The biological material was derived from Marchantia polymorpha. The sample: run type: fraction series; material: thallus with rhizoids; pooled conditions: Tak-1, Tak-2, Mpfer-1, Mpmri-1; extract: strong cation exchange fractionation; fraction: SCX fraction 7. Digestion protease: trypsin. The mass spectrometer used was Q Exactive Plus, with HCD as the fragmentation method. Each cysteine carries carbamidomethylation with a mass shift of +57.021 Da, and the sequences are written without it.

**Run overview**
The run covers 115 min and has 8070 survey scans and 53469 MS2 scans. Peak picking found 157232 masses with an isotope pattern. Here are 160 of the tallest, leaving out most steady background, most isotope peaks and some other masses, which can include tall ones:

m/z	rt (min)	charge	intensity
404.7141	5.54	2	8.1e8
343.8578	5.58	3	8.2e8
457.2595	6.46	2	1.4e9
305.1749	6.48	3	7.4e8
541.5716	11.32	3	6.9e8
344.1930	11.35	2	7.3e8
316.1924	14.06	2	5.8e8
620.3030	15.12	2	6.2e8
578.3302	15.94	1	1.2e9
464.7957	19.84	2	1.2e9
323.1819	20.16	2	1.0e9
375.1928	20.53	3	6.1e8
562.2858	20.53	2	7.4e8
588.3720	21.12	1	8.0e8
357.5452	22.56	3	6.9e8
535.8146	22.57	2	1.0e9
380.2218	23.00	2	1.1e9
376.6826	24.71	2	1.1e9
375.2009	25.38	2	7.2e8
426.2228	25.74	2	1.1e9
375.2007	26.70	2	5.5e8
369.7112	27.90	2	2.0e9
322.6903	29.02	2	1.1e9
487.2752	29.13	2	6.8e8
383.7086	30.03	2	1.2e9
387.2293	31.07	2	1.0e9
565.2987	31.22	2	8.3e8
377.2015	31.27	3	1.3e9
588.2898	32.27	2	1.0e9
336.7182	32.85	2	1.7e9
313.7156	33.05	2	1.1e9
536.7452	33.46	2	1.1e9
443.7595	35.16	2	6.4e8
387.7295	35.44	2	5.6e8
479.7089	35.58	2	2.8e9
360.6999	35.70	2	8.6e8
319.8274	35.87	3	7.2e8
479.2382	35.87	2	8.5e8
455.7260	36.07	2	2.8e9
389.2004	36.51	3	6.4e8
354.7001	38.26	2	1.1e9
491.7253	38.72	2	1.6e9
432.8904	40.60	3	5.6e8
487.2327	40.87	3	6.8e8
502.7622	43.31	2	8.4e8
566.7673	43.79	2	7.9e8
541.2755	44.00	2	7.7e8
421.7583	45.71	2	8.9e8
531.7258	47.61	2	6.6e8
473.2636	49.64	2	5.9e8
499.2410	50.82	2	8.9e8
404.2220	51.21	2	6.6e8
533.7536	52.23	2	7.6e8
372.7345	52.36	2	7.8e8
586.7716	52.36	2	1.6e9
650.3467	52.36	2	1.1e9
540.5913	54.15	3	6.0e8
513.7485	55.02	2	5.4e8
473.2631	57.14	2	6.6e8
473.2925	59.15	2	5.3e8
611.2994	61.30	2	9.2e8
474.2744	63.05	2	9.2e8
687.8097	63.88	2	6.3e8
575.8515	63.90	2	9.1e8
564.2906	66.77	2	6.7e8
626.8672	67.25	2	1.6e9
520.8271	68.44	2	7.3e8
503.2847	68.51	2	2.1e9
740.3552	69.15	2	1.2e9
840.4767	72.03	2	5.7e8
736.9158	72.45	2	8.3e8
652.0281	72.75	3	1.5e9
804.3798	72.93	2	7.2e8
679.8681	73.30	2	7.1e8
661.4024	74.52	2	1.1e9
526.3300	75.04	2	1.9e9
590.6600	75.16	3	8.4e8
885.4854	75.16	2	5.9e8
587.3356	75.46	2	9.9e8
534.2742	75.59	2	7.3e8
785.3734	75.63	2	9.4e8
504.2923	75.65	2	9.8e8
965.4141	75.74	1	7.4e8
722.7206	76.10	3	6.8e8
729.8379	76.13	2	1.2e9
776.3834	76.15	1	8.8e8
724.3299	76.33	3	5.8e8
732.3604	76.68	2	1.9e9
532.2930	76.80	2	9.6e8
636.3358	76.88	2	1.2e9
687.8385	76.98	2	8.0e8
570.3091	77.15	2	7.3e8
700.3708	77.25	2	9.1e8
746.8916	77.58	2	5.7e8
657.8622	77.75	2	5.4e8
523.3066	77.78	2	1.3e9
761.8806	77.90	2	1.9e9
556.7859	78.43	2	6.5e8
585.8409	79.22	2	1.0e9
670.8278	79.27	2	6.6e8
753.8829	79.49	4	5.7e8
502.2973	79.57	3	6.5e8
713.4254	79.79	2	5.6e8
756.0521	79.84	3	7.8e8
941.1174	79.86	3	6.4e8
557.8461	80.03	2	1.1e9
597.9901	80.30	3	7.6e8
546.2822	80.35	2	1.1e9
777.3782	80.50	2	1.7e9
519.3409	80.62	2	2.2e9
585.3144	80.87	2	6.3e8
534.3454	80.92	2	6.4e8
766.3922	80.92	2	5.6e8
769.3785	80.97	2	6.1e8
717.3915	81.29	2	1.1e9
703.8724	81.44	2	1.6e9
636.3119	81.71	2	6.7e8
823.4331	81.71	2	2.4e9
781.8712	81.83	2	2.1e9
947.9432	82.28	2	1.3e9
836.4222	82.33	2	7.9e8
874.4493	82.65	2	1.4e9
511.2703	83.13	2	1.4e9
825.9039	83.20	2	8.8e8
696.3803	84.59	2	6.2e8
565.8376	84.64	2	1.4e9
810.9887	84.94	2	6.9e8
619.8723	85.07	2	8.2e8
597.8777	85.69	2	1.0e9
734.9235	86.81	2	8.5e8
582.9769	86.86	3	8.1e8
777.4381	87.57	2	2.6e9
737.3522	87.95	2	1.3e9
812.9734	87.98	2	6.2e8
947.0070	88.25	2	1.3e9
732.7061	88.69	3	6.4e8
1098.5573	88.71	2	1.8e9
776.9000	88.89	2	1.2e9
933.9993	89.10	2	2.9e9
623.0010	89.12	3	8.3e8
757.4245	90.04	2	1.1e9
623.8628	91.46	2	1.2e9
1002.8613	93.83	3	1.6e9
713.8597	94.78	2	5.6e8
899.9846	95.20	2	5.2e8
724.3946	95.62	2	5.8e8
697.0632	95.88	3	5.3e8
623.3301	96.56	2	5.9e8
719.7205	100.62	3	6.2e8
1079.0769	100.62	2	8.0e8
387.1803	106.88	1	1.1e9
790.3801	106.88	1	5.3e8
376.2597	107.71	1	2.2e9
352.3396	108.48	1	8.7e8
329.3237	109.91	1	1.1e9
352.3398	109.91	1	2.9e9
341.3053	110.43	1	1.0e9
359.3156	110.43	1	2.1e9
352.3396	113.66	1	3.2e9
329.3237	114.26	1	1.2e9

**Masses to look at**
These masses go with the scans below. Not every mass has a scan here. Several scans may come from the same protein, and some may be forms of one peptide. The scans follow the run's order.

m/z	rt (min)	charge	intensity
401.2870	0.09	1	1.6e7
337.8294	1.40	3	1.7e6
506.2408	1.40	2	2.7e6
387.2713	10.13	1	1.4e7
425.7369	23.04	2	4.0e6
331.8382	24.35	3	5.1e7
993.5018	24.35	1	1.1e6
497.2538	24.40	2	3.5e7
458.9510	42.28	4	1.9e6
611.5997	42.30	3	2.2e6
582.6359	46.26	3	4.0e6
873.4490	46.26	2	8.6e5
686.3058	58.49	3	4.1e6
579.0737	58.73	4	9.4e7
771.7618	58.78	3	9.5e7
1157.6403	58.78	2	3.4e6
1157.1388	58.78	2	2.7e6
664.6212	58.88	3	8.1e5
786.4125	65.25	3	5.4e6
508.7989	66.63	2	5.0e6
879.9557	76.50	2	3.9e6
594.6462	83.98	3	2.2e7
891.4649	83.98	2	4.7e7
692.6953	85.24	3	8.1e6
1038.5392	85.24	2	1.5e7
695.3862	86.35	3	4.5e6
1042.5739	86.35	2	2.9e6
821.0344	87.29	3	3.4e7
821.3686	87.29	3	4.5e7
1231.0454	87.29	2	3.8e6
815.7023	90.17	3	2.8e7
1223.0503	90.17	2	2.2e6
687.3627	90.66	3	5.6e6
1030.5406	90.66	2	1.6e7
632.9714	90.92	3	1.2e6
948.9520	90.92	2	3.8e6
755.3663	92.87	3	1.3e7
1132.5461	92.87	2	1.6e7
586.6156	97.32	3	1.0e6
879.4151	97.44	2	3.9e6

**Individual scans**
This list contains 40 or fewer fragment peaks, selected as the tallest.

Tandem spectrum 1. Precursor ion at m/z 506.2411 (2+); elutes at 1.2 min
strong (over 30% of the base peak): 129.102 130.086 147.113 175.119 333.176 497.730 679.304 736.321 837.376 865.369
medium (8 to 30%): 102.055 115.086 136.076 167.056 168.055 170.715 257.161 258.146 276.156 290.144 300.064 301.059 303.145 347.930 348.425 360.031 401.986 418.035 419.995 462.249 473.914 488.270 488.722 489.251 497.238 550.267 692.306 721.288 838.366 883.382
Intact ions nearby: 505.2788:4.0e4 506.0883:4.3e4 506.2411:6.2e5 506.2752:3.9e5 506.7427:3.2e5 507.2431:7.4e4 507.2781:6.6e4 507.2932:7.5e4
Hits:
1. YRETEGEK [0.99]
Protein: Transcription factor CBF/NF-Y/archaeal histone domain-containing protein (AXG93_725s1000, A0A176WFM7)
Explained peaks: 102.055 (Imm-E) | 129.102 (y_1-H2O) | 130.086 (y_1-NH3) | 136.076 (Imm-Y) | 147.113 (y_1) | 258.146 (y_2-H2O) | 276.156 (y_2) | 303.145 (b_2-NH3) | 333.176 (y_3) | 497.238 (parent-H2O^2) | 497.730 (parent-NH3^2) | 550.267 (b_4) | 679.304 (b_5) | 692.306 (y_6) | 736.321 (b_6) | 837.376 (a_7) | 865.369 (b_7)

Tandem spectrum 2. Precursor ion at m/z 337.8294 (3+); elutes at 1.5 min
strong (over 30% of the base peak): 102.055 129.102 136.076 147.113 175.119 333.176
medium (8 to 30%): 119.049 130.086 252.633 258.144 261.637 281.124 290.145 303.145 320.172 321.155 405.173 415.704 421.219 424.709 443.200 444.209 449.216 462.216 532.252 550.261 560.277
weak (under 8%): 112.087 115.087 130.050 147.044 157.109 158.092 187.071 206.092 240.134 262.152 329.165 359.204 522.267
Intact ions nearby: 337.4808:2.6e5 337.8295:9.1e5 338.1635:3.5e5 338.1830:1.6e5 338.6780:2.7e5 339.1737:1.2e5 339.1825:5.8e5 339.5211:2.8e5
The same neutral mass as scan 1, in a different charge state and at about the same time. The peaks in common include scan 1's b_4, y_1 and y_3.
Hits:
1. YRETEGEK [0.99]
Protein: Transcription factor CBF/NF-Y/archaeal histone domain-containing protein (AXG93_725s1000, A0A176WFM7)
Explained peaks: 102.055 (Imm-E) | 112.087 (Imm-R-NH3) | 129.102 (y_1-H2O) | 130.086 (y_1-NH3) | 136.076 (Imm-Y) | 147.113 (y_1) | 187.071 (internal EG) | 258.144 (y_2-H2O) | 303.145 (b_2-NH3) | 320.172 (b_2) | 333.176 (y_3) | 415.704 (y_7-H2O^2) | 421.219 (a_3) | 424.709 (y_7^2) | 444.209 (y_4-H2O) | 449.216 (b_3) | 462.216 (y_4) | 522.267 (a_4) | 532.252 (b_4-H2O) | 550.261 (b_4)

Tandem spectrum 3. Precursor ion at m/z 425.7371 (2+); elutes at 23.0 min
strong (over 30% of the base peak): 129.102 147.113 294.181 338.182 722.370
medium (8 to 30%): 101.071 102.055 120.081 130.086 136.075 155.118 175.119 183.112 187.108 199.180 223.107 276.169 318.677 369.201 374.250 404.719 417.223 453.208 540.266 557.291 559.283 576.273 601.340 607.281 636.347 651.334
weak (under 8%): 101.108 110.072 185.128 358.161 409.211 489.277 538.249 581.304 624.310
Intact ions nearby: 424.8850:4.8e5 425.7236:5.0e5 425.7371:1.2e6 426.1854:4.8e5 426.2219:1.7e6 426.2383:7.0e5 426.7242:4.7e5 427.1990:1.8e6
Hits:
1. KALEDFK [0.99]
Protein: CRAL-TRIO domain-containing protein (AXG93_1838s1060, A0A176WI20)
Explained peaks: 101.108 (a_1) | 102.055 (Imm-E) | 120.081 (Imm-F) | 129.102 (y_1-H2O) | 130.086 (y_1-NH3) | 147.113 (y_1) | 183.112 (b_2-NH3) | 276.169 (y_2-H2O) | 294.181 (y_2) | 358.161 (internal LED) | 409.211 (y_3) | 417.223 (parent-NH3^2) | 538.249 (y_4) | 540.266 (b_5-NH3) | 557.291 (b_5) | 651.334 (y_5) | 722.370 (y_6)

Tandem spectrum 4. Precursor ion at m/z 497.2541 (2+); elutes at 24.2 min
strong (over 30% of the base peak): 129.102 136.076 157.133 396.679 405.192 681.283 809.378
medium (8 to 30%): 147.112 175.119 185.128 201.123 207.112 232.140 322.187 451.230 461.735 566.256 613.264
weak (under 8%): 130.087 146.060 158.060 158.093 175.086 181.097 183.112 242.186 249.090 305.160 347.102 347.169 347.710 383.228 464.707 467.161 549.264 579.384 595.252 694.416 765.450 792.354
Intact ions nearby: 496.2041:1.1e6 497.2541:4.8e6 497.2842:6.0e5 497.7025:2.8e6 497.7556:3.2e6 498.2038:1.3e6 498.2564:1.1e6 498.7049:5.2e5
Hits:
1. AIKDDEFR [0.99]
Protein: CRAL-TRIO domain-containing protein (AXG93_1838s1060, A0A176WI20)
Explained peaks: 157.133 (a_2) | 158.093 (y_1-NH3) | 175.119 (y_1) | 185.128 (b_2) | 242.186 (internal IK) | 305.160 (y_2-NH3) | 322.187 (y_2) | 396.679 (y_6-NH3^2) | 405.192 (y_6^2) | 451.230 (y_3) | 461.735 (y_7^2) | 566.256 (y_4) | 681.283 (y_5) | 792.354 (y_6-NH3) | 809.378 (y_6)

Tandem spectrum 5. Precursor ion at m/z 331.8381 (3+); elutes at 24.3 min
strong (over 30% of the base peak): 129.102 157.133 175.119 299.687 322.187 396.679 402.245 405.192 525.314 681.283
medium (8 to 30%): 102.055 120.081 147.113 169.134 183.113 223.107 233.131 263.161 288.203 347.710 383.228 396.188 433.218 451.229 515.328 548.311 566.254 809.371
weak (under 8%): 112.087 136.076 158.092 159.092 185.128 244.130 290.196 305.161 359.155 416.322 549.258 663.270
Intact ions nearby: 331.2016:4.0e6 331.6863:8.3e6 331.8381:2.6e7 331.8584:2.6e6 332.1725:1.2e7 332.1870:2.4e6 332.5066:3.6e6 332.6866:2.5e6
Same neutral mass as scan 4, at another charge and at about the same time. Recurring here: scan 4's b_2, y_1, y_2, y_3, y_4, y_5, y_6 and y_6^2.
Hits:
1. AIKDDEFR [0.99]
Protein: CRAL-TRIO domain-containing protein (AXG93_1838s1060, A0A176WI20)
Explained peaks: 102.055 (Imm-E) | 112.087 (Imm-R-NH3) | 120.081 (Imm-F) | 157.133 (a_2) | 158.092 (y_1-NH3) | 175.119 (y_1) | 185.128 (b_2) | 244.130 (internal KD) | 305.161 (y_2-NH3) | 322.187 (y_2) | 359.155 (internal KDD) | 396.188 (y_6-H2O^2) | 396.679 (y_6-NH3^2) | 405.192 (y_6^2) | 433.218 (y_3-H2O) | 451.229 (y_3) | 566.254 (y_4) | 663.270 (y_5-H2O) | 681.283 (y_5) | 809.371 (y_6)

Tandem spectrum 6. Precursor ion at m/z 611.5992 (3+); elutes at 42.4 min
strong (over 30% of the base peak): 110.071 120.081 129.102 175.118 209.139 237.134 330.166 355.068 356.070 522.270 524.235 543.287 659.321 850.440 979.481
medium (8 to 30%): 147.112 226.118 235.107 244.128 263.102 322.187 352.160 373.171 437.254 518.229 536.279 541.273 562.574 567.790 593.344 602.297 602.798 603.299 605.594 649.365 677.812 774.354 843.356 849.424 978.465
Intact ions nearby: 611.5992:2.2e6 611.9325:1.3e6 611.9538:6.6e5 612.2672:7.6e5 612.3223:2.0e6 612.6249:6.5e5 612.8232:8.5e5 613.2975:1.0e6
Hits:
1. FDTDHNETVDHAEFR [0.99]
Protein: EF-hand domain-containing protein (AXG93_1027s1020, A0A176W318)
Explained peaks: 110.071 (Imm-H) | 120.081 (Imm-F) | 175.118 (y_1) | 226.118 (y_3^2) | 235.107 (a_2) | 263.102 (b_2) | 322.187 (y_2) | 330.166 (y_5^2) | 352.160 (internal VDH) | 522.270 (y_4) | 524.235 (y_13^3) | 562.574 (y_14^3) | 605.594 (parent-H2O^3) | 659.321 (y_5) | 677.812 (y_11^2) | 774.354 (y_6) | 843.356 (y_14^2)

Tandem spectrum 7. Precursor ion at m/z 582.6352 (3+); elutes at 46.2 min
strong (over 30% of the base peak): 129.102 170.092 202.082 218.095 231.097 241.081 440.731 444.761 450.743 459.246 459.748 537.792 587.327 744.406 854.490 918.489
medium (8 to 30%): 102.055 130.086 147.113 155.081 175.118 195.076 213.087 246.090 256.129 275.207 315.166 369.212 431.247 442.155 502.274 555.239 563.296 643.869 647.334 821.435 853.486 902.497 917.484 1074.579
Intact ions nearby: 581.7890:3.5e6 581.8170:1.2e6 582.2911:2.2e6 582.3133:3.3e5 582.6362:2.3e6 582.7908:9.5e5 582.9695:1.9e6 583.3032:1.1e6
Hits:
1. EESNLVADLKENEKK [0.99]
Protein: CRAL-TRIO domain-containing protein (AXG93_1838s1060, A0A176WI20)
Explained peaks: 102.055 (a_1) | 129.102 (y_1-H2O) | 130.086 (y_1-NH3) | 147.113 (y_1) | 202.082 (internal SN) | 231.097 (a_2) | 241.081 (b_2-H2O) | 275.207 (y_2) | 315.166 (y_5-H2O^2) | 442.155 (b_4-H2O) | 444.761 (y_7^2) | 502.274 (y_8^2) | 537.792 (y_9^2) | 555.239 (b_5-H2O) | 587.327 (y_10^2) | 643.869 (y_11^2) | 647.334 (y_5) | 744.406 (y_13^2) | 1074.579 (y_9)

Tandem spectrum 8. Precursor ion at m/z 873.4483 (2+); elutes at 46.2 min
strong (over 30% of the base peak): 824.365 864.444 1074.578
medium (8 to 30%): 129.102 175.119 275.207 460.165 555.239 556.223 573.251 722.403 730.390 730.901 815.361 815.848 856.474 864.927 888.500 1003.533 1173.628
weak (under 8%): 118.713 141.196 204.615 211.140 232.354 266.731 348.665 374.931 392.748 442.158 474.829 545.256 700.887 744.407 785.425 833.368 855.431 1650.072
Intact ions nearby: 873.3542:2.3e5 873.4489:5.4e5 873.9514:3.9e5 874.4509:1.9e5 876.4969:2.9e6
The same neutral mass as scan 7, at another charge and at about the same time. The peaks in common include that scan's y_2, y_9 and y_13^2.
Hits:
1. EESNLVADLKENEKK [0.99]
Protein: CRAL-TRIO domain-containing protein (AXG93_1838s1060, A0A176WI20)
Explained peaks: 129.102 (y_1-H2O) | 275.207 (y_2) | 442.158 (b_4-H2O) | 460.165 (b_4) | 545.256 (a_5) | 555.239 (b_5-H2O) | 556.223 (b_5-NH3) | 573.251 (b_5) | 700.887 (y_12^2) | 744.407 (y_13^2) | 864.444 (parent-H2O^2) | 864.927 (parent-NH3^2) | 888.500 (y_7) | 1003.533 (y_8) | 1074.578 (y_9) | 1173.628 (y_10)

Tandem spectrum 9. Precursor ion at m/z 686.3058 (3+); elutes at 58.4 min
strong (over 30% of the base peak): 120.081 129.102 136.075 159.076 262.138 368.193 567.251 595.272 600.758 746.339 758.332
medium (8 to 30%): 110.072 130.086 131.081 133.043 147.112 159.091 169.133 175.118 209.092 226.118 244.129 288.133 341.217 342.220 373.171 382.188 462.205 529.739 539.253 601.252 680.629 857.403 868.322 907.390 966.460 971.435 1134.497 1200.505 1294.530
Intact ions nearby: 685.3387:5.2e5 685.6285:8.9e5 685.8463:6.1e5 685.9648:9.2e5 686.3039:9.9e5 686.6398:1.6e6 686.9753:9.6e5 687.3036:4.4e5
Hits:
1. DKEGHPVCYNVYGFEDK [0.99]
Protein: CRAL-TRIO domain-containing protein (AXG93_1838s1060, A0A176WI20)
Explained peaks: 110.072 (Imm-H) | 120.081 (Imm-F) | 129.102 (y_1-H2O) | 130.086 (y_1-NH3) | 133.043 (Imm-C(cam)) | 136.075 (Imm-Y) | 147.112 (y_1) | 226.118 (b_2-H2O) | 244.129 (b_2) | 262.138 (y_2) | 373.171 (b_3) | 382.188 (b_7^2) | 462.205 (b_8^2) | 539.253 (a_5) | 567.251 (b_5) | 595.272 (y_5) | 600.758 (b_10^2) | 680.629 (parent-NH3^3) | 746.339 (b_7-NH3) | 758.332 (y_6) | 857.403 (y_7) | 907.390 (y_15^2) | 971.435 (y_8) | 1134.497 (y_9) | 1200.505 (b_10) | 1294.530 (y_10)

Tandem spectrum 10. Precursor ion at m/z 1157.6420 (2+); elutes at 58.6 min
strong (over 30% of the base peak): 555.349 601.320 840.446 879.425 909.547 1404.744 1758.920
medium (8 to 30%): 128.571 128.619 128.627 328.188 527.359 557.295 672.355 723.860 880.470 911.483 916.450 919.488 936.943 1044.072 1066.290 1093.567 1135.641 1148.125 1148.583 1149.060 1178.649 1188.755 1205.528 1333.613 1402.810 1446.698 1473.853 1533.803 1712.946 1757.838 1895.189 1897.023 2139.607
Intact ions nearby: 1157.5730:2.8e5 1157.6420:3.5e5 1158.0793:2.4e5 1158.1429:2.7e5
Hits:
1. KVVEVPKEPEPVAAPAAPVEEK picked at isotope +1 [0.90]
Protein: CRAL-TRIO domain-containing protein (AXG93_1838s1060, A0A176WI20)
Explained peaks: 328.188 (internal VVE) | 527.359 (a_5) | 555.349 (b_5) | 601.320 (y_5) | 672.355 (y_6) | 840.446 (y_8) | 909.547 (b_8) | 911.483 (y_9) | 1135.641 (b_10) | 1148.125 (parent-H2O^2) | 1178.649 (y_12) | 1402.810 (b_13) | 1404.744 (y_14) | 1473.853 (b_14) | 1533.803 (y_15) | 1712.946 (b_17) | 1758.920 (y_17)

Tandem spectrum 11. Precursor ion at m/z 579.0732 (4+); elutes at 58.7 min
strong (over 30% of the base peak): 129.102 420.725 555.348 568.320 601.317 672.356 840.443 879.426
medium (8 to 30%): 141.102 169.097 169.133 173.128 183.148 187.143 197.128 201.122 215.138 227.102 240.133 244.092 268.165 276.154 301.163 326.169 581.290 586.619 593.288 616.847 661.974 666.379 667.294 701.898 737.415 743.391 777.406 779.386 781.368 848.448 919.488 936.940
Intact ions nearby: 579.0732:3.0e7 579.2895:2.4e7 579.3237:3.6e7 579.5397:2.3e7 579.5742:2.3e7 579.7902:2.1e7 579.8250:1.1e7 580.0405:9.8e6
Hits:
1. KVVEVPKEPEPVAAPAAPVEEK [0.90]
Protein: CRAL-TRIO domain-containing protein (AXG93_1838s1060, A0A176WI20)
Explained peaks: 129.102 (y_1-H2O) | 141.102 (internal AP-CO) | 169.097 (internal AP) | 169.133 (internal VP-CO) | 197.128 (internal VP) | 227.102 (internal EP) | 240.133 (internal AAP) | 268.165 (internal PVA) | 276.154 (y_2) | 301.163 (y_5^2) | 326.169 (internal EVP) | 420.725 (y_8^2) | 555.348 (b_5) | 568.320 (b_10^2) | 581.290 (internal PKEPE) | 601.317 (y_5) | 616.847 (b_11^2) | 666.379 (b_12^2) | 672.356 (y_6) | 701.898 (b_13^2) | 737.415 (b_14^2) | 743.391 (y_7) | 840.443 (y_8)

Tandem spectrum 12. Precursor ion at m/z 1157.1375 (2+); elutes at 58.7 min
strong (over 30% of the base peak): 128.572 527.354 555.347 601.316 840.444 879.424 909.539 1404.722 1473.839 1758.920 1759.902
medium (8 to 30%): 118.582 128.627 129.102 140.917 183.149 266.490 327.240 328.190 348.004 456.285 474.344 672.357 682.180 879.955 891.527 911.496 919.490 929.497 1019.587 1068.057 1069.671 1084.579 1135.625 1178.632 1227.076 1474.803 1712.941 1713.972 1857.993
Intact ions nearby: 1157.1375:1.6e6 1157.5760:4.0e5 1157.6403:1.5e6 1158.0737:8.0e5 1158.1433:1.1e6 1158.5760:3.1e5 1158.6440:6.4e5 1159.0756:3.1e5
Same neutral mass as scan 11, in a different charge state and at about the same time. The peaks in common include that scan's b_5, y_5, y_6 and y_8.
Hits:
1. KVVEVPKEPEPVAAPAAPVEEK [0.90]
Protein: CRAL-TRIO domain-containing protein (AXG93_1838s1060, A0A176WI20)
Explained peaks: 129.102 (y_1-H2O) | 327.240 (b_3) | 456.285 (b_4) | 527.354 (a_5) | 555.347 (b_5) | 601.316 (y_5) | 672.357 (y_6) | 840.444 (y_8) | 879.955 (y_17^2) | 891.527 (b_8-H2O) | 909.539 (b_8) | 911.496 (y_9) | 929.497 (y_18^2) | 1084.579 (y_21-NH3^2) | 1135.625 (b_10) | 1178.632 (y_12) | 1404.722 (y_14) | 1473.839 (b_14) | 1712.941 (b_17) | 1758.920 (y_17) | 1857.993 (y_18)

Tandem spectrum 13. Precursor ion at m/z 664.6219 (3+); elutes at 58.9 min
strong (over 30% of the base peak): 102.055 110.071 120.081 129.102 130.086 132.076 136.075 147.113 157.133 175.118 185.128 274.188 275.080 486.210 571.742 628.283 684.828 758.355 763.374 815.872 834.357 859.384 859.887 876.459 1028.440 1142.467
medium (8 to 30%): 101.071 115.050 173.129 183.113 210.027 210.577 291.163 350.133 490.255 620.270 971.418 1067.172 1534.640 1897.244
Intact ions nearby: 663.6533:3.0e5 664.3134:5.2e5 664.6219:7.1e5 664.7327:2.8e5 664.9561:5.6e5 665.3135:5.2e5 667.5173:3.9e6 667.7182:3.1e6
Hits:
1. NCSDFLLNGHNDDSEVR [0.99]
Protein: S-acyltransferase (AXG93_4485s1020, A0A176WHY9)
Explained peaks: 102.055 (Imm-E) | 110.071 (Imm-H) | 120.081 (Imm-F) | 175.118 (y_1) | 274.188 (y_2) | 275.080 (b_2) | 350.133 (internal SDF) | 486.210 (y_8^2) | 490.255 (y_4) | 571.742 (y_10^2) | 628.283 (y_11^2) | 684.828 (y_12^2) | 758.355 (y_13^2) | 815.872 (y_14^2) | 834.357 (y_7) | 859.384 (y_15^2) | 859.887 (y_15^2 13C) | 971.418 (y_8) | 1028.440 (y_9) | 1142.467 (y_10)

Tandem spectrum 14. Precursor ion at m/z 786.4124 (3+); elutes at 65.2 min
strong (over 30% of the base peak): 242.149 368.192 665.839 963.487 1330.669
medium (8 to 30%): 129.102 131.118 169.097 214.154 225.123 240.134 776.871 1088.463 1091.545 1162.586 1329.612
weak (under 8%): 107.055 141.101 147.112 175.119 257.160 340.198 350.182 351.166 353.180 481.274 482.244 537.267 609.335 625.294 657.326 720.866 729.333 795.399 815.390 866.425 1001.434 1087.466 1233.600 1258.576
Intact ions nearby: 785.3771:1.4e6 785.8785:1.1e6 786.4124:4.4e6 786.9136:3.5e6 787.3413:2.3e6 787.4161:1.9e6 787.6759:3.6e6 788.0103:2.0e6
Hits:
1. KVAVTVLSGSADESVVTHDDISK [0.60]
Protein: Glycosyltransferase (AXG93_4510s1110, A0A176WDY9), if the peptide is right
Explained peaks: 129.102 (y_1-H2O) | 141.101 (b_3-H2O^2) | 147.112 (y_1) | 815.390 (y_7)

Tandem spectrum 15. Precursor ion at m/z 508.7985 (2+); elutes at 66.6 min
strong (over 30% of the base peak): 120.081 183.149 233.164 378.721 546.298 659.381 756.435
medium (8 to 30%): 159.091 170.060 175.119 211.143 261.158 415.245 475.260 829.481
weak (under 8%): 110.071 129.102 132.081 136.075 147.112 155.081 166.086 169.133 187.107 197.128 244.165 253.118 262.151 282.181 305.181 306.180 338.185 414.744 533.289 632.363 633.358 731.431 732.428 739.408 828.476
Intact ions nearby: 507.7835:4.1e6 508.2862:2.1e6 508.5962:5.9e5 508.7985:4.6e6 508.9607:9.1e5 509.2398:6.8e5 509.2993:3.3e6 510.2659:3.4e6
Hits:
1. FLPIANVSR [0.99]
Protein: Transcription factor CBF/NF-Y/archaeal histone domain-containing protein (AXG93_725s1000, A0A176WFM7)
Explained peaks: 120.081 (Imm-F) | 175.119 (y_1) | 183.149 (internal LP-CO) | 187.107 (internal VS) | 211.143 (internal LP) | 233.164 (a_2) | 261.158 (b_2) | 262.151 (y_2) | 282.181 (internal PIA) | 378.721 (y_7^2) | 475.260 (y_4) | 546.298 (y_5) | 659.381 (y_6) | 739.408 (y_7-NH3) | 756.435 (y_7)

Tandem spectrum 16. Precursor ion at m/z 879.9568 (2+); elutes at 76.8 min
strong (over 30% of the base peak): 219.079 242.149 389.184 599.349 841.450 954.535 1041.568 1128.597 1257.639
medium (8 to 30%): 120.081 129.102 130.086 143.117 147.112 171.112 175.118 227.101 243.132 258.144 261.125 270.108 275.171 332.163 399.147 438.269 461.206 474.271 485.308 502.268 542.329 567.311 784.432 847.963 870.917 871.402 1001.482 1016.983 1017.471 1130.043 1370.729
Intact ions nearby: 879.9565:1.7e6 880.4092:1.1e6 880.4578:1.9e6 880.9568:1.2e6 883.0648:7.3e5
Hits:
1. GIAM[+15.9949]LESSLGGQGGPLQK [0.99]
Protein: Mitochondrial fission 1 protein (Mp_5g02260, A0AAF6BE34)
Explained peaks: 129.102 (y_1-H2O) | 130.086 (y_1-NH3) | 143.117 (a_2) | 147.112 (y_1) | 171.112 (b_2) | 219.079 (internal AM[+15.9949]) | 242.149 (b_3) | 243.132 (internal LE) | 258.144 (y_2-NH3) | 261.125 (internal M[+15.9949]L) | 275.171 (y_2) | 332.163 (internal IAM[+15.9949]) | 389.184 (b_4) | 438.269 (b_5-CH4SO) | 461.206 (internal AM[+15.9949]LE) | 474.271 (a_5) | 485.308 (y_4) | 502.268 (b_5) | 542.329 (y_5) | 567.311 (b_6-CH4SO) | 599.349 (y_6) | 784.432 (y_8) | 841.450 (y_9) | 954.535 (y_10) | 1041.568 (y_11) | 1128.597 (y_12) | 1257.639 (y_13) | 1370.729 (y_14)

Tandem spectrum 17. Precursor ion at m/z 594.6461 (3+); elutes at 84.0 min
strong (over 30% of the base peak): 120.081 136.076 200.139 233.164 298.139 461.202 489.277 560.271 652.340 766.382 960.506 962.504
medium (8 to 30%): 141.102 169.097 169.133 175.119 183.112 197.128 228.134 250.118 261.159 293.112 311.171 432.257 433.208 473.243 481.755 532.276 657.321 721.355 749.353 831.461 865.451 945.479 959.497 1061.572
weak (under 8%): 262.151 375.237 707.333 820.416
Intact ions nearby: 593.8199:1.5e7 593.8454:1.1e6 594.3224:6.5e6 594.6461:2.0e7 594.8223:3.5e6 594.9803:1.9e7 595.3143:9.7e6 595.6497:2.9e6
Hits:
1. FIPAEYVPVNYGGLSR [0.99]
Protein: CRAL-TRIO domain-containing protein (AXG93_1838s1060, A0A176WI20)
Explained peaks: 120.081 (Imm-F) | 136.076 (Imm-Y) | 141.102 (internal PA-CO) | 169.097 (internal PA) | 169.133 (internal VP-CO) | 175.119 (y_1) | 197.128 (internal VP) | 228.134 (internal GGL) | 233.164 (a_2) | 261.159 (b_2) | 262.151 (y_2) | 293.112 (internal EY) | 298.139 (internal PAE) | 311.171 (internal PVN) | 375.237 (y_3) | 432.257 (y_4) | 461.202 (internal PAEY) | 473.243 (y_9-NH3^2) | 481.755 (y_9^2) | 489.277 (y_5) | 560.271 (internal PAEYV) | 652.340 (y_6) | 657.321 (internal PAEYVP) | 721.355 (b_6) | 749.353 (y_7-NH3) | 766.382 (y_7) | 820.416 (b_7) | 865.451 (y_8) | 945.479 (y_9-NH3) | 962.504 (y_9) | 1061.572 (y_10)

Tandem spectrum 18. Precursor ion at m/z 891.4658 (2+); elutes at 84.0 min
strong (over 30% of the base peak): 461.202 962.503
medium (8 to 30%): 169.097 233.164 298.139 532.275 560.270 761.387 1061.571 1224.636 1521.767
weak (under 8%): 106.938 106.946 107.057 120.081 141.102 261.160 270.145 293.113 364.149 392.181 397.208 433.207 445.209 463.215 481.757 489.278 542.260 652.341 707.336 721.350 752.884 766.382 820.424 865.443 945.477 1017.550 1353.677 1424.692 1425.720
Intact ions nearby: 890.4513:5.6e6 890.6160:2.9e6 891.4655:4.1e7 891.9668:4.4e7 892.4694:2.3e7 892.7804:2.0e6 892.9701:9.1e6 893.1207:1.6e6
The same neutral mass as scan 17, in a different charge state and at about the same time. The peaks in common include scan 17's b_7, y_5, y_6, y_7, y_8, y_9, y_9^2 and y_10.
Hits:
1. FIPAEYVPVNYGGLSR [0.99]
Protein: CRAL-TRIO domain-containing protein (AXG93_1838s1060, A0A176WI20)
Explained peaks: 120.081 (Imm-F) | 141.102 (internal PA-CO) | 169.097 (internal PA) | 233.164 (a_2) | 261.160 (b_2) | 293.113 (internal EY) | 298.139 (internal PAE) | 364.149 (internal AEY) | 392.181 (internal EYV) | 461.202 (internal PAEY) | 463.215 (internal AEYV) | 481.757 (y_9^2) | 489.278 (y_5) | 560.270 (internal PAEYV) | 652.341 (y_6) | 721.350 (b_6) | 761.387 (y_14^2) | 766.382 (y_7) | 820.424 (b_7) | 865.443 (y_8) | 945.477 (y_9-NH3) | 962.503 (y_9) | 1061.571 (y_10) | 1224.636 (y_11) | 1353.677 (y_12) | 1521.767 (y_14)

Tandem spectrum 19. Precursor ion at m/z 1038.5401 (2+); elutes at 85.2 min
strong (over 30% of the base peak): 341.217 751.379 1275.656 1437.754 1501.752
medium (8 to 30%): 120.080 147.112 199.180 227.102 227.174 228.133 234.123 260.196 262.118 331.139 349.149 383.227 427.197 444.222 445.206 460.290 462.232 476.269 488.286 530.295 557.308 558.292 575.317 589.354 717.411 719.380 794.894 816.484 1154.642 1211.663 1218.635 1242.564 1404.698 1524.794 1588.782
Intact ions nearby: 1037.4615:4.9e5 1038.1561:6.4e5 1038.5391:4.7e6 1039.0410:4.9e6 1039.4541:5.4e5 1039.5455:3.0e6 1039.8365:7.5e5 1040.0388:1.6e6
Hits:
1. LLNFSPEGPSAM[+15.9949]VQITDLK [0.99]
Protein: CRAL-TRIO domain-containing protein (AXG93_1838s1060, A0A176WI20)
Explained peaks: 120.080 (Imm-F) | 147.112 (y_1) | 199.180 (a_2) | 227.102 (internal PE) | 227.174 (b_2) | 228.133 (internal LN) | 234.123 (internal NF-CO) | 260.196 (y_2) | 262.118 (internal NF) | 331.139 (internal NFS-H2O) | 341.217 (b_3) | 349.149 (internal NFS) | 460.290 (a_4) | 462.232 (internal LNFS) | 476.269 (y_4) | 488.286 (b_4) | 557.308 (b_5-H2O) | 558.292 (b_5-NH3) | 575.317 (b_5) | 589.354 (y_5) | 717.411 (y_6) | 719.380 (y_14-CH4SO^2) | 751.379 (y_14^2) | 794.894 (y_15^2) | 816.484 (y_7) | 1154.642 (y_11-CH4SO) | 1211.663 (y_12-CH4SO) | 1218.635 (y_11) | 1275.656 (y_12) | 1404.698 (y_13) | 1437.754 (y_14-CH4SO) | 1501.752 (y_14) | 1524.794 (y_15-CH4SO) | 1588.782 (y_15)

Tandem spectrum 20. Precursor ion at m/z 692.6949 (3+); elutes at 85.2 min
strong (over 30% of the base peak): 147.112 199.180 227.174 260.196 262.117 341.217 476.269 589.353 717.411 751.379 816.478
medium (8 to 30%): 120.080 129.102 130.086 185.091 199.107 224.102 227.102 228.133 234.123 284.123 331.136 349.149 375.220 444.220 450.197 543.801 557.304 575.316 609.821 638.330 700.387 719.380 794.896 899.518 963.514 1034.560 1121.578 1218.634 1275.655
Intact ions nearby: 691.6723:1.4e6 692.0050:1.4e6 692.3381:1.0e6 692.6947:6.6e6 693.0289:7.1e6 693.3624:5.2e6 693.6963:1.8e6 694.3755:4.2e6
The same neutral mass as scan 19, at another charge and at about the same time. Shared peaks include scan 19's y_4, y_5, y_6, y_7, y_11, y_12, y_14^2 and y_15^2.
Hits:
1. LLNFSPEGPSAM[+15.9949]VQITDLK [0.99]
Protein: CRAL-TRIO domain-containing protein (AXG93_1838s1060, A0A176WI20)
Explained peaks: 120.080 (Imm-F) | 129.102 (y_1-H2O) | 130.086 (y_1-NH3) | 147.112 (y_1) | 185.091 (internal SP) | 199.107 (internal PE-CO) | 199.180 (a_2) | 227.102 (internal PE) | 227.174 (b_2) | 228.133 (internal LN) | 234.123 (internal NF-CO) | 260.196 (y_2) | 262.117 (internal NF) | 284.123 (internal PEG) | 331.136 (internal NFS-H2O) | 341.217 (b_3) | 349.149 (internal NFS) | 375.220 (y_3) | 476.269 (y_4) | 557.304 (b_5-H2O) | 575.316 (b_5) | 589.353 (y_5) | 609.821 (y_11^2) | 638.330 (y_12^2) | 700.387 (y_6-NH3) | 717.411 (y_6) | 719.380 (y_14-CH4SO^2) | 751.379 (y_14^2) | 794.896 (y_15^2) | 816.478 (y_7) | 899.518 (y_8-CH4SO) | 963.514 (y_8) | 1034.560 (y_9) | 1121.578 (y_10) | 1218.634 (y_11) | 1275.655 (y_12)

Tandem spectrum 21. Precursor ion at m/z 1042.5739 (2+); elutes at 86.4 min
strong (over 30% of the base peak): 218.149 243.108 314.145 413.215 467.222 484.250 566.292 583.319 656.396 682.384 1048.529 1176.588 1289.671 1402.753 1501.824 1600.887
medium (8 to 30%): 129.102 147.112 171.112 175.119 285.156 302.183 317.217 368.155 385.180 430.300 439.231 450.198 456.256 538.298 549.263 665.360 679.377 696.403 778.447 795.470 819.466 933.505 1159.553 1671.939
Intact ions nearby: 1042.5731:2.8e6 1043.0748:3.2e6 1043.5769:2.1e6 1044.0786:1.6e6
Hits:
1. VANQAVVLLQDNYPELVAK [0.99]
Protein: CRAL-TRIO domain-containing protein (AXG93_1838s1060, A0A176WI20)
Explained peaks: 129.102 (y_1-H2O) | 147.112 (y_1) | 171.112 (b_2) | 218.149 (y_2) | 243.108 (internal NQ) | 285.156 (b_3) | 314.145 (internal ANQ) | 317.217 (y_3) | 385.180 (internal ANQA) | 413.215 (b_4) | 430.300 (y_4) | 456.256 (a_5) | 467.222 (b_5-NH3) | 484.250 (b_5) | 566.292 (b_6-NH3) | 583.319 (b_6) | 656.396 (y_6) | 665.360 (b_7-NH3) | 682.384 (b_7) | 778.447 (b_8-NH3) | 795.470 (b_8) | 819.466 (y_7) | 933.505 (y_8) | 1048.529 (y_9) | 1159.553 (y_10-NH3) | 1176.588 (y_10) | 1289.671 (y_11) | 1402.753 (y_12) | 1501.824 (y_13) | 1600.887 (y_14) | 1671.939 (y_15)

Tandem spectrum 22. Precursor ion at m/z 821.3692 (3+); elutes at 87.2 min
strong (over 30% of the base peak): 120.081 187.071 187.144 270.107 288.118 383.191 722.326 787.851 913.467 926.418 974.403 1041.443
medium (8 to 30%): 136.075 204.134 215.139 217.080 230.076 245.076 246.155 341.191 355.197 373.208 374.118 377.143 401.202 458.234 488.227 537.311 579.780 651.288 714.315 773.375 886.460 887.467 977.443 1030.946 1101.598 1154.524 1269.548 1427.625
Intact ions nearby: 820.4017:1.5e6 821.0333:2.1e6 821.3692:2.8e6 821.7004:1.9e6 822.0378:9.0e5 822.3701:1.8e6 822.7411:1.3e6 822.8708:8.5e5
Hits:
1. ADTLLDEEFGTDLDGFAYM[+15.9949]HGK picked at isotope +1 [0.99]
Protein: CRAL-TRIO domain-containing protein (AXG93_1838s1060, A0A176WI20)
Explained peaks: 120.081 (Imm-F) | 136.075 (Imm-Y) | 187.071 (b_2) | 187.144 (internal TL-CO) | 204.134 (y_2) | 215.139 (internal TL) | 217.080 (internal DT) | 245.076 (internal DE) | 270.107 (b_3-H2O) | 288.118 (b_3) | 341.191 (y_3) | 373.208 (a_4) | 374.118 (internal DEE) | 383.191 (b_4-H2O) | 401.202 (b_4) | 488.227 (y_4) | 651.288 (y_5) | 714.315 (y_13^2) | 722.326 (y_6) | 787.851 (y_14^2) | 926.418 (y_8) | 974.403 (y_17^2) | 977.443 (y_9-CH4SO) | 1030.946 (y_18^2) | 1041.443 (y_9) | 1154.524 (y_10) | 1269.548 (y_11) | 1427.625 (y_13)

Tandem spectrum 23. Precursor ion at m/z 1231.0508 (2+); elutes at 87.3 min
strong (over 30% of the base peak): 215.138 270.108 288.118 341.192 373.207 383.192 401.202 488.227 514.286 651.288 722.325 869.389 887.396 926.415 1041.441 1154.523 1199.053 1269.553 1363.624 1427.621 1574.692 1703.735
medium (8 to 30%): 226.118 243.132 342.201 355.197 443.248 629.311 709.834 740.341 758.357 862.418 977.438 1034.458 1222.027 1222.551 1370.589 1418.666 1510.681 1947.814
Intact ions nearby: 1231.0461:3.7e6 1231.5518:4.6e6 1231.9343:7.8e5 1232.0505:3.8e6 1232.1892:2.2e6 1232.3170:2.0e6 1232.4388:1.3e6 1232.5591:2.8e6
Hits:
1. ADTLLDEEFGTDLDGFAYM[+15.9949]HGK [0.99]
Protein: CRAL-TRIO domain-containing protein (AXG93_1838s1060, A0A176WI20)
Explained peaks: 215.138 (internal TL) | 270.108 (b_3-H2O) | 288.118 (b_3) | 341.192 (y_3) | 342.201 (internal LLD) | 373.207 (a_4) | 383.192 (b_4-H2O) | 401.202 (b_4) | 443.248 (internal DTLL) | 488.227 (y_4) | 514.286 (b_5) | 629.311 (b_6) | 651.288 (y_5) | 722.325 (y_6) | 740.341 (b_7-H2O) | 758.357 (b_7) | 862.418 (y_8-CH4SO) | 869.389 (y_7) | 887.396 (b_8) | 926.415 (y_8) | 977.438 (y_9-CH4SO) | 1034.458 (b_9) | 1041.441 (y_9) | 1154.523 (y_10) | 1222.027 (parent-H2O^2) | 1269.553 (y_11) | 1363.624 (y_13-CH4SO) | 1370.589 (y_12) | 1427.621 (y_13) | 1574.692 (y_14) | 1703.735 (y_15) | 1947.814 (y_17)

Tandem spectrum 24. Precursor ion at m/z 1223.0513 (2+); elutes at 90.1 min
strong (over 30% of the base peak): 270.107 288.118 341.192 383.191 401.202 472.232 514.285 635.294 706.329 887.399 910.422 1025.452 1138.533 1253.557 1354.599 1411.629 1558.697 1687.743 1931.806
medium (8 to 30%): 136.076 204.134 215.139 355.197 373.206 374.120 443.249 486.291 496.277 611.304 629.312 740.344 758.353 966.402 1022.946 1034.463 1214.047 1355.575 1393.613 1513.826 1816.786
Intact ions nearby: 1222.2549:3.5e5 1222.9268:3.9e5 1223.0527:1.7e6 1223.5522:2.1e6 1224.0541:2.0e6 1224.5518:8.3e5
Relative to scan 23, the neutral mass is about 16.00 Da lighter. Shared peaks include that scan's b_3, b_4, b_5, b_6, b_7, b_8, b_9 and y_3. Moved by the same mass: that scan's y_4 to 472.232, y_5 to 635.294, y_6 to 706.329, y_8 to 910.422, y_9 to 1025.452.
Hits:
1. ADTLLDEEFGTDLDGFAYMHGK [0.99]
Protein: CRAL-TRIO domain-containing protein (AXG93_1838s1060, A0A176WI20)
Explained peaks: 136.076 (Imm-Y) | 204.134 (y_2) | 215.139 (internal TL) | 270.107 (b_3-H2O) | 288.118 (b_3) | 341.192 (y_3) | 373.206 (a_4) | 374.120 (internal DEE) | 383.191 (b_4-H2O) | 401.202 (b_4) | 443.249 (internal DTLL) | 472.232 (y_4) | 486.291 (a_5) | 496.277 (b_5-H2O) | 514.285 (b_5) | 611.304 (b_6-H2O) | 629.312 (b_6) | 635.294 (y_5) | 706.329 (y_6) | 740.344 (b_7-H2O) | 758.353 (b_7) | 887.399 (b_8) | 910.422 (y_8) | 966.402 (y_17^2) | 1022.946 (y_18^2) | 1025.452 (y_9) | 1034.463 (b_9) | 1138.533 (y_10) | 1214.047 (parent-H2O^2) | 1253.557 (y_11) | 1354.599 (y_12) | 1393.613 (y_13-H2O) | 1411.629 (y_13) | 1558.697 (y_14) | 1687.743 (y_15) | 1816.786 (y_16) | 1931.806 (y_17)

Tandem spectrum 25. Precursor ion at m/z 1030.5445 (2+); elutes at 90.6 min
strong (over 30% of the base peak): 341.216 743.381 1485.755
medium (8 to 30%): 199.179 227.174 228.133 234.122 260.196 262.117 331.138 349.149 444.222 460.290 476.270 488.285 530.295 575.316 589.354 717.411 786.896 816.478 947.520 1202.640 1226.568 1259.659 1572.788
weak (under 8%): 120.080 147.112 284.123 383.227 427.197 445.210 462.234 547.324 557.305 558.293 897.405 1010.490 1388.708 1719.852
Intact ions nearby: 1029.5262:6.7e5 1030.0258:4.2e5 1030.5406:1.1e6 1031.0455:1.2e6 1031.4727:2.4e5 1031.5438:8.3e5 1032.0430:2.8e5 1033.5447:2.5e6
Compared with scan 20, this peptide measures about 15.99 Da lighter. Recurring here: scan 20's b_3, b_5, y_1, y_2, y_4, y_5, y_6 and y_7. Moved by the same mass, divided by the ion's charge: that scan's y_8 to 947.520, y_11 to 1202.640, y_12 to 1259.659, y_14^2 to 743.381, y_15^2 to 786.896.
Hits:
1. LLNFSPEGPSAMVQITDLK [0.99]
Protein: CRAL-TRIO domain-containing protein (AXG93_1838s1060, A0A176WI20)
Explained peaks: 120.080 (Imm-F) | 147.112 (y_1) | 199.179 (a_2) | 227.174 (b_2) | 228.133 (internal LN) | 234.122 (internal NF-CO) | 260.196 (y_2) | 262.117 (internal NF) | 284.123 (internal PEG) | 331.138 (internal NFS-H2O) | 341.216 (b_3) | 349.149 (internal NFS) | 460.290 (a_4) | 462.234 (internal LNFS) | 476.270 (y_4) | 488.285 (b_4) | 547.324 (a_5) | 557.305 (b_5-H2O) | 558.293 (b_5-NH3) | 575.316 (b_5) | 589.354 (y_5) | 717.411 (y_6) | 743.381 (y_14^2) | 786.896 (y_15^2) | 816.478 (y_7) | 947.520 (y_8) | 1202.640 (y_11) | 1259.659 (y_12) | 1388.708 (y_13) | 1485.755 (y_14) | 1572.788 (y_15) | 1719.852 (y_16)

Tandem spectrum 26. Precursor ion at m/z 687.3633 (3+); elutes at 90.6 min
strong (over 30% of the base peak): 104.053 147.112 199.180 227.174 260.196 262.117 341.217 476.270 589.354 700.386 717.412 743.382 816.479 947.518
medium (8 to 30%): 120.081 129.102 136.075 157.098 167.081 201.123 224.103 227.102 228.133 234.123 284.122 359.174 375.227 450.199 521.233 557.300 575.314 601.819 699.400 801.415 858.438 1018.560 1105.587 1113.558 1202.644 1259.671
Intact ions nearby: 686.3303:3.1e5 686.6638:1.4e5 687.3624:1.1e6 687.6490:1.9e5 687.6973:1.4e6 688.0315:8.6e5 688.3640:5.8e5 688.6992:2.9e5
The same neutral mass as scan 25, in a different charge state and at about the same time. Shared peaks include that scan's y_4, y_5, y_6, y_7, y_8, y_11, y_12 and y_14^2.
Hits:
1. LLNFSPEGPSAMVQITDLK [0.99]
Protein: CRAL-TRIO domain-containing protein (AXG93_1838s1060, A0A176WI20)
Explained peaks: 104.053 (Imm-M) | 120.081 (Imm-F) | 129.102 (y_1-H2O) | 147.112 (y_1) | 199.180 (a_2) | 227.102 (internal PE) | 227.174 (b_2) | 228.133 (internal LN) | 234.123 (internal NF-CO) | 260.196 (y_2) | 262.117 (internal NF) | 284.122 (internal PEG) | 341.217 (b_3) | 359.174 (internal MVQ) | 375.227 (y_3) | 476.270 (y_4) | 557.300 (b_5-H2O) | 575.314 (b_5) | 589.354 (y_5) | 601.819 (y_11^2) | 699.400 (y_6-H2O) | 700.386 (y_6-NH3) | 717.412 (y_6) | 743.382 (y_14^2) | 801.415 (b_7) | 816.479 (y_7) | 858.438 (b_8) | 947.518 (y_8) | 1018.560 (y_9) | 1105.587 (y_10) | 1113.558 (b_11) | 1202.644 (y_11) | 1259.671 (y_12)

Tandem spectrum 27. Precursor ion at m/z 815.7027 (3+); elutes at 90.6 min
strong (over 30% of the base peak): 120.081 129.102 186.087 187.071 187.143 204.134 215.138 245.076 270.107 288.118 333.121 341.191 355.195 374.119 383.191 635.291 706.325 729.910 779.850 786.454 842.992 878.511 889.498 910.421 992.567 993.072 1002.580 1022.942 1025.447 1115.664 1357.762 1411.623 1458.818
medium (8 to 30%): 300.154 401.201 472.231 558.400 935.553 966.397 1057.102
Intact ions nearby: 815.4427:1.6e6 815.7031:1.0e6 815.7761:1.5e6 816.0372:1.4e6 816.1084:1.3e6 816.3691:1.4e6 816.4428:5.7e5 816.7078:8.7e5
The same neutral mass as scan 24, at another charge and at about the same time. Shared peaks include that scan's y_4, y_5, y_6, y_8, y_9, y_13, y_17^2 and y_18^2.
Hits:
1. ADTLLDEEFGTDLDGFAYMHGK [0.99]
Protein: CRAL-TRIO domain-containing protein (AXG93_1838s1060, A0A176WI20)
Explained peaks: 120.081 (Imm-F) | 129.102 (y_1-H2O) | 187.071 (b_2) | 187.143 (internal TL-CO) | 204.134 (y_2) | 215.138 (internal TL) | 245.076 (internal DE) | 270.107 (b_3-H2O) | 288.118 (b_3) | 341.191 (y_3) | 374.119 (internal DEE) | 383.191 (b_4-H2O) | 401.201 (b_4) | 472.231 (y_4) | 635.291 (y_5) | 706.325 (y_6) | 779.850 (y_14^2) | 910.421 (y_8) | 966.397 (y_17^2) | 1022.942 (y_18^2) | 1025.447 (y_9) | 1411.623 (y_13)

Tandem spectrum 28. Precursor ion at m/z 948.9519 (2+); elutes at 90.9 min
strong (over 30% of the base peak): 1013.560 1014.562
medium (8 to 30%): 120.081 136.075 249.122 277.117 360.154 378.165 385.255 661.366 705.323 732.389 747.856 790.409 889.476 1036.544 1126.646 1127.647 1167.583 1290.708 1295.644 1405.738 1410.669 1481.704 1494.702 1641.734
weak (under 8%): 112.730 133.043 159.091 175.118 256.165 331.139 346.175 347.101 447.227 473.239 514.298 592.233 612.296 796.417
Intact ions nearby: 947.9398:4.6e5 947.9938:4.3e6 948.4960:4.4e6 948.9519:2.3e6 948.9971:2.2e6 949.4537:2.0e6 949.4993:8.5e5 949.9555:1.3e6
Hits:
1. AALCADQMFVEFEPIR [0.99]
Protein: Glycosyltransferase (AXG93_4510s1110, A0A176WDY9)
Explained peaks: 120.081 (Imm-F) | 133.043 (Imm-C(cam)) | 175.118 (y_1) | 256.165 (b_3) | 347.101 (internal CAD) | 385.255 (y_3) | 514.298 (y_4) | 661.366 (y_5) | 790.409 (y_6) | 889.476 (y_7) | 1036.544 (y_8) | 1167.583 (y_9) | 1295.644 (y_10) | 1410.669 (y_11) | 1481.704 (y_12) | 1641.734 (y_13)

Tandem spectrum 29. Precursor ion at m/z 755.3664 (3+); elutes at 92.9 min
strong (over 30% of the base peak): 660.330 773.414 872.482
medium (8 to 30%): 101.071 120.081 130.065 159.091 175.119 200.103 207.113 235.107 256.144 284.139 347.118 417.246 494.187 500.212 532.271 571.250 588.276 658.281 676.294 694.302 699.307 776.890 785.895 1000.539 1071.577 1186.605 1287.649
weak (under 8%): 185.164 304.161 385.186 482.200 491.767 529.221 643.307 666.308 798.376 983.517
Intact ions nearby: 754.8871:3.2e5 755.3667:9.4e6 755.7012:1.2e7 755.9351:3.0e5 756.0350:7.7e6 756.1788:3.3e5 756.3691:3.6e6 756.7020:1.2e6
Hits:
1. FSSGDSLPWTDAQVIQDLER [0.99]
Protein: Mitochondrial fission 1 protein (Mp_5g02260, A0AAF6BE34)
Explained peaks: 101.071 (Imm-Q) | 120.081 (Imm-F) | 159.091 (Imm-W) | 175.119 (y_1) | 200.103 (internal AQ) | 207.113 (a_2) | 235.107 (b_2) | 256.144 (internal PW-CO) | 284.139 (internal PW) | 304.161 (y_2) | 347.118 (internal SSGD) | 385.186 (internal PWT) | 417.246 (y_3) | 491.767 (y_8-H2O^2) | 494.187 (b_5) | 500.212 (internal PWTD) | 532.271 (y_4) | 571.250 (internal PWTDA) | 643.307 (y_5-NH3) | 660.330 (y_5) | 666.308 (a_7) | 676.294 (b_7-H2O) | 694.302 (b_7) | 699.307 (internal PWTDAQ) | 773.414 (y_6) | 776.890 (y_13-H2O^2) | 785.895 (y_13^2) | 872.482 (y_7) | 983.517 (y_8-NH3) | 1000.539 (y_8) | 1071.577 (y_9) | 1186.605 (y_10) | 1287.649 (y_11)

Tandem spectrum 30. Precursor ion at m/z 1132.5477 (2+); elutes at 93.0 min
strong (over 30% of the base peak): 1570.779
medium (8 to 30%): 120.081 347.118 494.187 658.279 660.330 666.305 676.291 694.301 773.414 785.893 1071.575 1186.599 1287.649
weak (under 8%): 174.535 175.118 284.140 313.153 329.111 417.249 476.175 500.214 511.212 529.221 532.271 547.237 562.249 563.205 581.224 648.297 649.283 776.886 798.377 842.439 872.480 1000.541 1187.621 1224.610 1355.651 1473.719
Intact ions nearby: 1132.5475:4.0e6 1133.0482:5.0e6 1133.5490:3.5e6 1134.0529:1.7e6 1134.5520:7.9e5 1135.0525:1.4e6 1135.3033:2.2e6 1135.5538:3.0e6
Same neutral mass as scan 29, at another charge and at about the same time. Shared peaks include scan 29's y_5, y_6, y_7, y_8, y_9, y_10, y_11 and y_13^2.
Hits:
1. FSSGDSLPWTDAQVIQDLER [0.99]
Protein: Mitochondrial fission 1 protein (Mp_5g02260, A0AAF6BE34)
Explained peaks: 120.081 (Imm-F) | 175.118 (y_1) | 284.140 (internal PW) | 347.118 (internal SSGD) | 417.249 (y_3) | 476.175 (b_5-H2O) | 494.187 (b_5) | 500.214 (internal PWTD) | 532.271 (y_4) | 563.205 (b_6-H2O) | 581.224 (b_6) | 660.330 (y_5) | 666.305 (a_7) | 676.291 (b_7-H2O) | 694.301 (b_7) | 773.414 (y_6) | 776.886 (y_13-H2O^2) | 785.893 (y_13^2) | 842.439 (y_14^2) | 872.480 (y_7) | 1000.541 (y_8) | 1071.575 (y_9) | 1186.599 (y_10) | 1287.649 (y_11) | 1473.719 (y_12) | 1570.779 (y_13)

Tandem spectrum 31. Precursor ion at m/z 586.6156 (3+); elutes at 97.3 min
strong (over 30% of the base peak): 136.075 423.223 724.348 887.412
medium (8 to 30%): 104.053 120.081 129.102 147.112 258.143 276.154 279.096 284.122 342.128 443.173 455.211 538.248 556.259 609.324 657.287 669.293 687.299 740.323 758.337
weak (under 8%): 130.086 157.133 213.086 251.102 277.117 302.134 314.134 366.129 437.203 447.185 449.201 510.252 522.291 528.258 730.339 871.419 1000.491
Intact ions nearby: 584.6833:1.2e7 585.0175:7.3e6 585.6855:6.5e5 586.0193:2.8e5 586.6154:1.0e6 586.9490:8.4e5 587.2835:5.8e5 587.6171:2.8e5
Hits:
1. TPDELMAIYDSVFEK [0.99]
Protein: EF-hand domain-containing protein (AXG93_1027s1020, A0A176W318)
Explained peaks: 104.053 (Imm-M) | 120.081 (Imm-F) | 129.102 (y_1-H2O) | 130.086 (y_1-NH3) | 136.075 (Imm-Y) | 147.112 (y_1) | 213.086 (internal PD) | 251.102 (internal YD-CO) | 258.143 (y_2-H2O) | 276.154 (y_2) | 277.117 (internal FE) | 279.096 (internal YD) | 284.122 (internal DSV-H2O) | 302.134 (internal DSV) | 314.134 (b_3) | 342.128 (internal PDE) | 366.129 (internal YDS) | 423.223 (y_3) | 443.173 (b_4) | 449.201 (internal DSVF) | 455.211 (internal PDEL) | 522.291 (y_4) | 538.248 (b_5-H2O) | 556.259 (b_5) | 609.324 (y_5) | 657.287 (internal PDELMA) | 669.293 (b_6-H2O) | 687.299 (b_6) | 724.348 (y_6) | 730.339 (a_7) | 740.323 (b_7-H2O) | 758.337 (b_7) | 871.419 (b_8) | 887.412 (y_7) | 1000.491 (y_8)

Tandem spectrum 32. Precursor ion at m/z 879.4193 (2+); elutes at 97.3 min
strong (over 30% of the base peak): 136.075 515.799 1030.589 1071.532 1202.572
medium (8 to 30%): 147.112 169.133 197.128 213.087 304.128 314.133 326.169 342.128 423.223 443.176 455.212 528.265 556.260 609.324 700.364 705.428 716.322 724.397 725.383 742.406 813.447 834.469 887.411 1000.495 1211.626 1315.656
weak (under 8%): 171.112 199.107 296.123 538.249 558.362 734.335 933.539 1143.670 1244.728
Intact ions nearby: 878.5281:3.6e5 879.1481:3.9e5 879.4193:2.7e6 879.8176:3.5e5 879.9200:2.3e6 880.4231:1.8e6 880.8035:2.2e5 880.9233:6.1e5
The same neutral mass as scan 31, at another charge and at about the same time. Recurring here: that scan's b_3, b_4, b_5, y_1, y_3, y_5, y_7 and y_8.
Hits:
1. TPDELMAIYDSVFEK [0.99]
Protein: EF-hand domain-containing protein (AXG93_1027s1020, A0A176W318)
Explained peaks: 136.075 (Imm-Y) | 147.112 (y_1) | 171.112 (a_2) | 199.107 (b_2) | 213.087 (internal PD) | 296.123 (b_3-H2O) | 314.133 (b_3) | 342.128 (internal PDE) | 423.223 (y_3) | 443.176 (b_4) | 455.212 (internal PDEL) | 528.265 (a_5) | 538.249 (b_5-H2O) | 556.260 (b_5) | 609.324 (y_5) | 887.411 (y_7) | 1000.495 (y_8) | 1071.532 (y_9) | 1202.572 (y_10) | 1315.656 (y_11)

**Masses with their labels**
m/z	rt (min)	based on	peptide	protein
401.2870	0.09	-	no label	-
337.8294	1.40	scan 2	YRETEGEK	Transcription factor CBF/NF-Y/archaeal histone domain-containing protein (A0A176WFM7)
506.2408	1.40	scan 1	YRETEGEK	Transcription factor CBF/NF-Y/archaeal histone domain-containing protein (A0A176WFM7)
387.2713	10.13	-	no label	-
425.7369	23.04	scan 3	KALEDFK	CRAL-TRIO domain-containing protein (A0A176WI20)
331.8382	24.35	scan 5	AIKDDEFR	CRAL-TRIO domain-containing protein (A0A176WI20)
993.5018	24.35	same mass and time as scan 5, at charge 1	AIKDDEFR	CRAL-TRIO domain-containing protein (A0A176WI20)
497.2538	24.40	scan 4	AIKDDEFR	CRAL-TRIO domain-containing protein (A0A176WI20)
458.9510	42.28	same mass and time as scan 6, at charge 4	FDTDHNETVDHAEFR	EF-hand domain-containing protein (A0A176W318)
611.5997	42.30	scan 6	FDTDHNETVDHAEFR	EF-hand domain-containing protein (A0A176W318)
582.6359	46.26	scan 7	EESNLVADLKENEKK	CRAL-TRIO domain-containing protein (A0A176WI20)
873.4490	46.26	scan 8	EESNLVADLKENEKK	CRAL-TRIO domain-containing protein (A0A176WI20)
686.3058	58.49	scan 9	DKEGHPVCYNVYGFEDK	CRAL-TRIO domain-containing protein (A0A176WI20)
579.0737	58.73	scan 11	KVVEVPKEPEPVAAPAAPVEEK	CRAL-TRIO domain-containing protein (A0A176WI20)
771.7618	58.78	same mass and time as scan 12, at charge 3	KVVEVPKEPEPVAAPAAPVEEK	CRAL-TRIO domain-containing protein (A0A176WI20)
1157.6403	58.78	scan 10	KVVEVPKEPEPVAAPAAPVEEK picked at isotope +1	CRAL-TRIO domain-containing protein (A0A176WI20)
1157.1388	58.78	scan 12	KVVEVPKEPEPVAAPAAPVEEK	CRAL-TRIO domain-containing protein (A0A176WI20)
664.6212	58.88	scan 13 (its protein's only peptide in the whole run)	NCSDFLLNGHNDDSEVR	S-acyltransferase (A0A176WHY9) (rests on one peptide)
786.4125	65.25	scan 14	KVAVTVLSGSADESVVTHDDISK (uncertain)	Glycosyltransferase (A0A176WDY9), if the peptide is right
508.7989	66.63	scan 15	FLPIANVSR	Transcription factor CBF/NF-Y/archaeal histone domain-containing protein (A0A176WFM7)
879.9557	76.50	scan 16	GIAM[+15.9949]LESSLGGQGGPLQK	Mitochondrial fission 1 protein (A0AAF6BE34)
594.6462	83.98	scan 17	FIPAEYVPVNYGGLSR	CRAL-TRIO domain-containing protein (A0A176WI20)
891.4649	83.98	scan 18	FIPAEYVPVNYGGLSR	CRAL-TRIO domain-containing protein (A0A176WI20)
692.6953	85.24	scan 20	LLNFSPEGPSAM[+15.9949]VQITDLK	CRAL-TRIO domain-containing protein (A0A176WI20)
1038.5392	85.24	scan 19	LLNFSPEGPSAM[+15.9949]VQITDLK	CRAL-TRIO domain-containing protein (A0A176WI20)
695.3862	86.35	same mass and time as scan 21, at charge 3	VANQAVVLLQDNYPELVAK	CRAL-TRIO domain-containing protein (A0A176WI20)
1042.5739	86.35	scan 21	VANQAVVLLQDNYPELVAK	CRAL-TRIO domain-containing protein (A0A176WI20)
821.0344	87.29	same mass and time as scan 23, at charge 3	ADTLLDEEFGTDLDGFAYM[+15.9949]HGK	CRAL-TRIO domain-containing protein (A0A176WI20)
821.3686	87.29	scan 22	ADTLLDEEFGTDLDGFAYM[+15.9949]HGK picked at isotope +1	CRAL-TRIO domain-containing protein (A0A176WI20)
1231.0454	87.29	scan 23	ADTLLDEEFGTDLDGFAYM[+15.9949]HGK	CRAL-TRIO domain-containing protein (A0A176WI20)
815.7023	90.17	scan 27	ADTLLDEEFGTDLDGFAYMHGK	CRAL-TRIO domain-containing protein (A0A176WI20)
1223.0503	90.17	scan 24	ADTLLDEEFGTDLDGFAYMHGK	CRAL-TRIO domain-containing protein (A0A176WI20)
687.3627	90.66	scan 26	LLNFSPEGPSAMVQITDLK	CRAL-TRIO domain-containing protein (A0A176WI20)
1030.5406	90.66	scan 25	LLNFSPEGPSAMVQITDLK	CRAL-TRIO domain-containing protein (A0A176WI20)
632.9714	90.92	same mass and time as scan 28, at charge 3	AALCADQMFVEFEPIR	Glycosyltransferase (A0A176WDY9)
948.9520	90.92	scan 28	AALCADQMFVEFEPIR	Glycosyltransferase (A0A176WDY9)
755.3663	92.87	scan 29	FSSGDSLPWTDAQVIQDLER	Mitochondrial fission 1 protein (A0AAF6BE34)
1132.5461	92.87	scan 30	FSSGDSLPWTDAQVIQDLER	Mitochondrial fission 1 protein (A0AAF6BE34)
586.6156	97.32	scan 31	TPDELMAIYDSVFEK	EF-hand domain-containing protein (A0A176W318)
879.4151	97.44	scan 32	TPDELMAIYDSVFEK	EF-hand domain-containing protein (A0A176W318)

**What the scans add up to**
- Scans 1, 2 and 15: 2 peptides of Transcription factor CBF/NF-Y/archaeal histone domain-containing protein (AXG93_725s1000, A0A176WFM7). These scans cover residues 41-49 and 124-131 of its 269 residues.
- Scans 3, 4, 5, 7, 8, 9, 10, 11, 12, 17, 18, 19, 20, 21, 22, 23, 24, 25, 26 and 27: 9 peptides of CRAL-TRIO domain-containing protein (AXG93_1838s1060, A0A176WI20). These scans cover residues 86-106, 112-119, 123-144, 366-404, 434-452, 465-483 and 527-542 of its 666 residues.
- Scans 6, 31 and 32: 2 peptides of EF-hand domain-containing protein (AXG93_1027s1020, A0A176W318). These scans cover residues 66-95 of its 191 residues.
- Scans 16, 29 and 30: 2 peptides of Mitochondrial fission 1 protein (Mp_5g02260, A0AAF6BE34). These scans cover residues 12-31 and 65-82 of its 160 residues.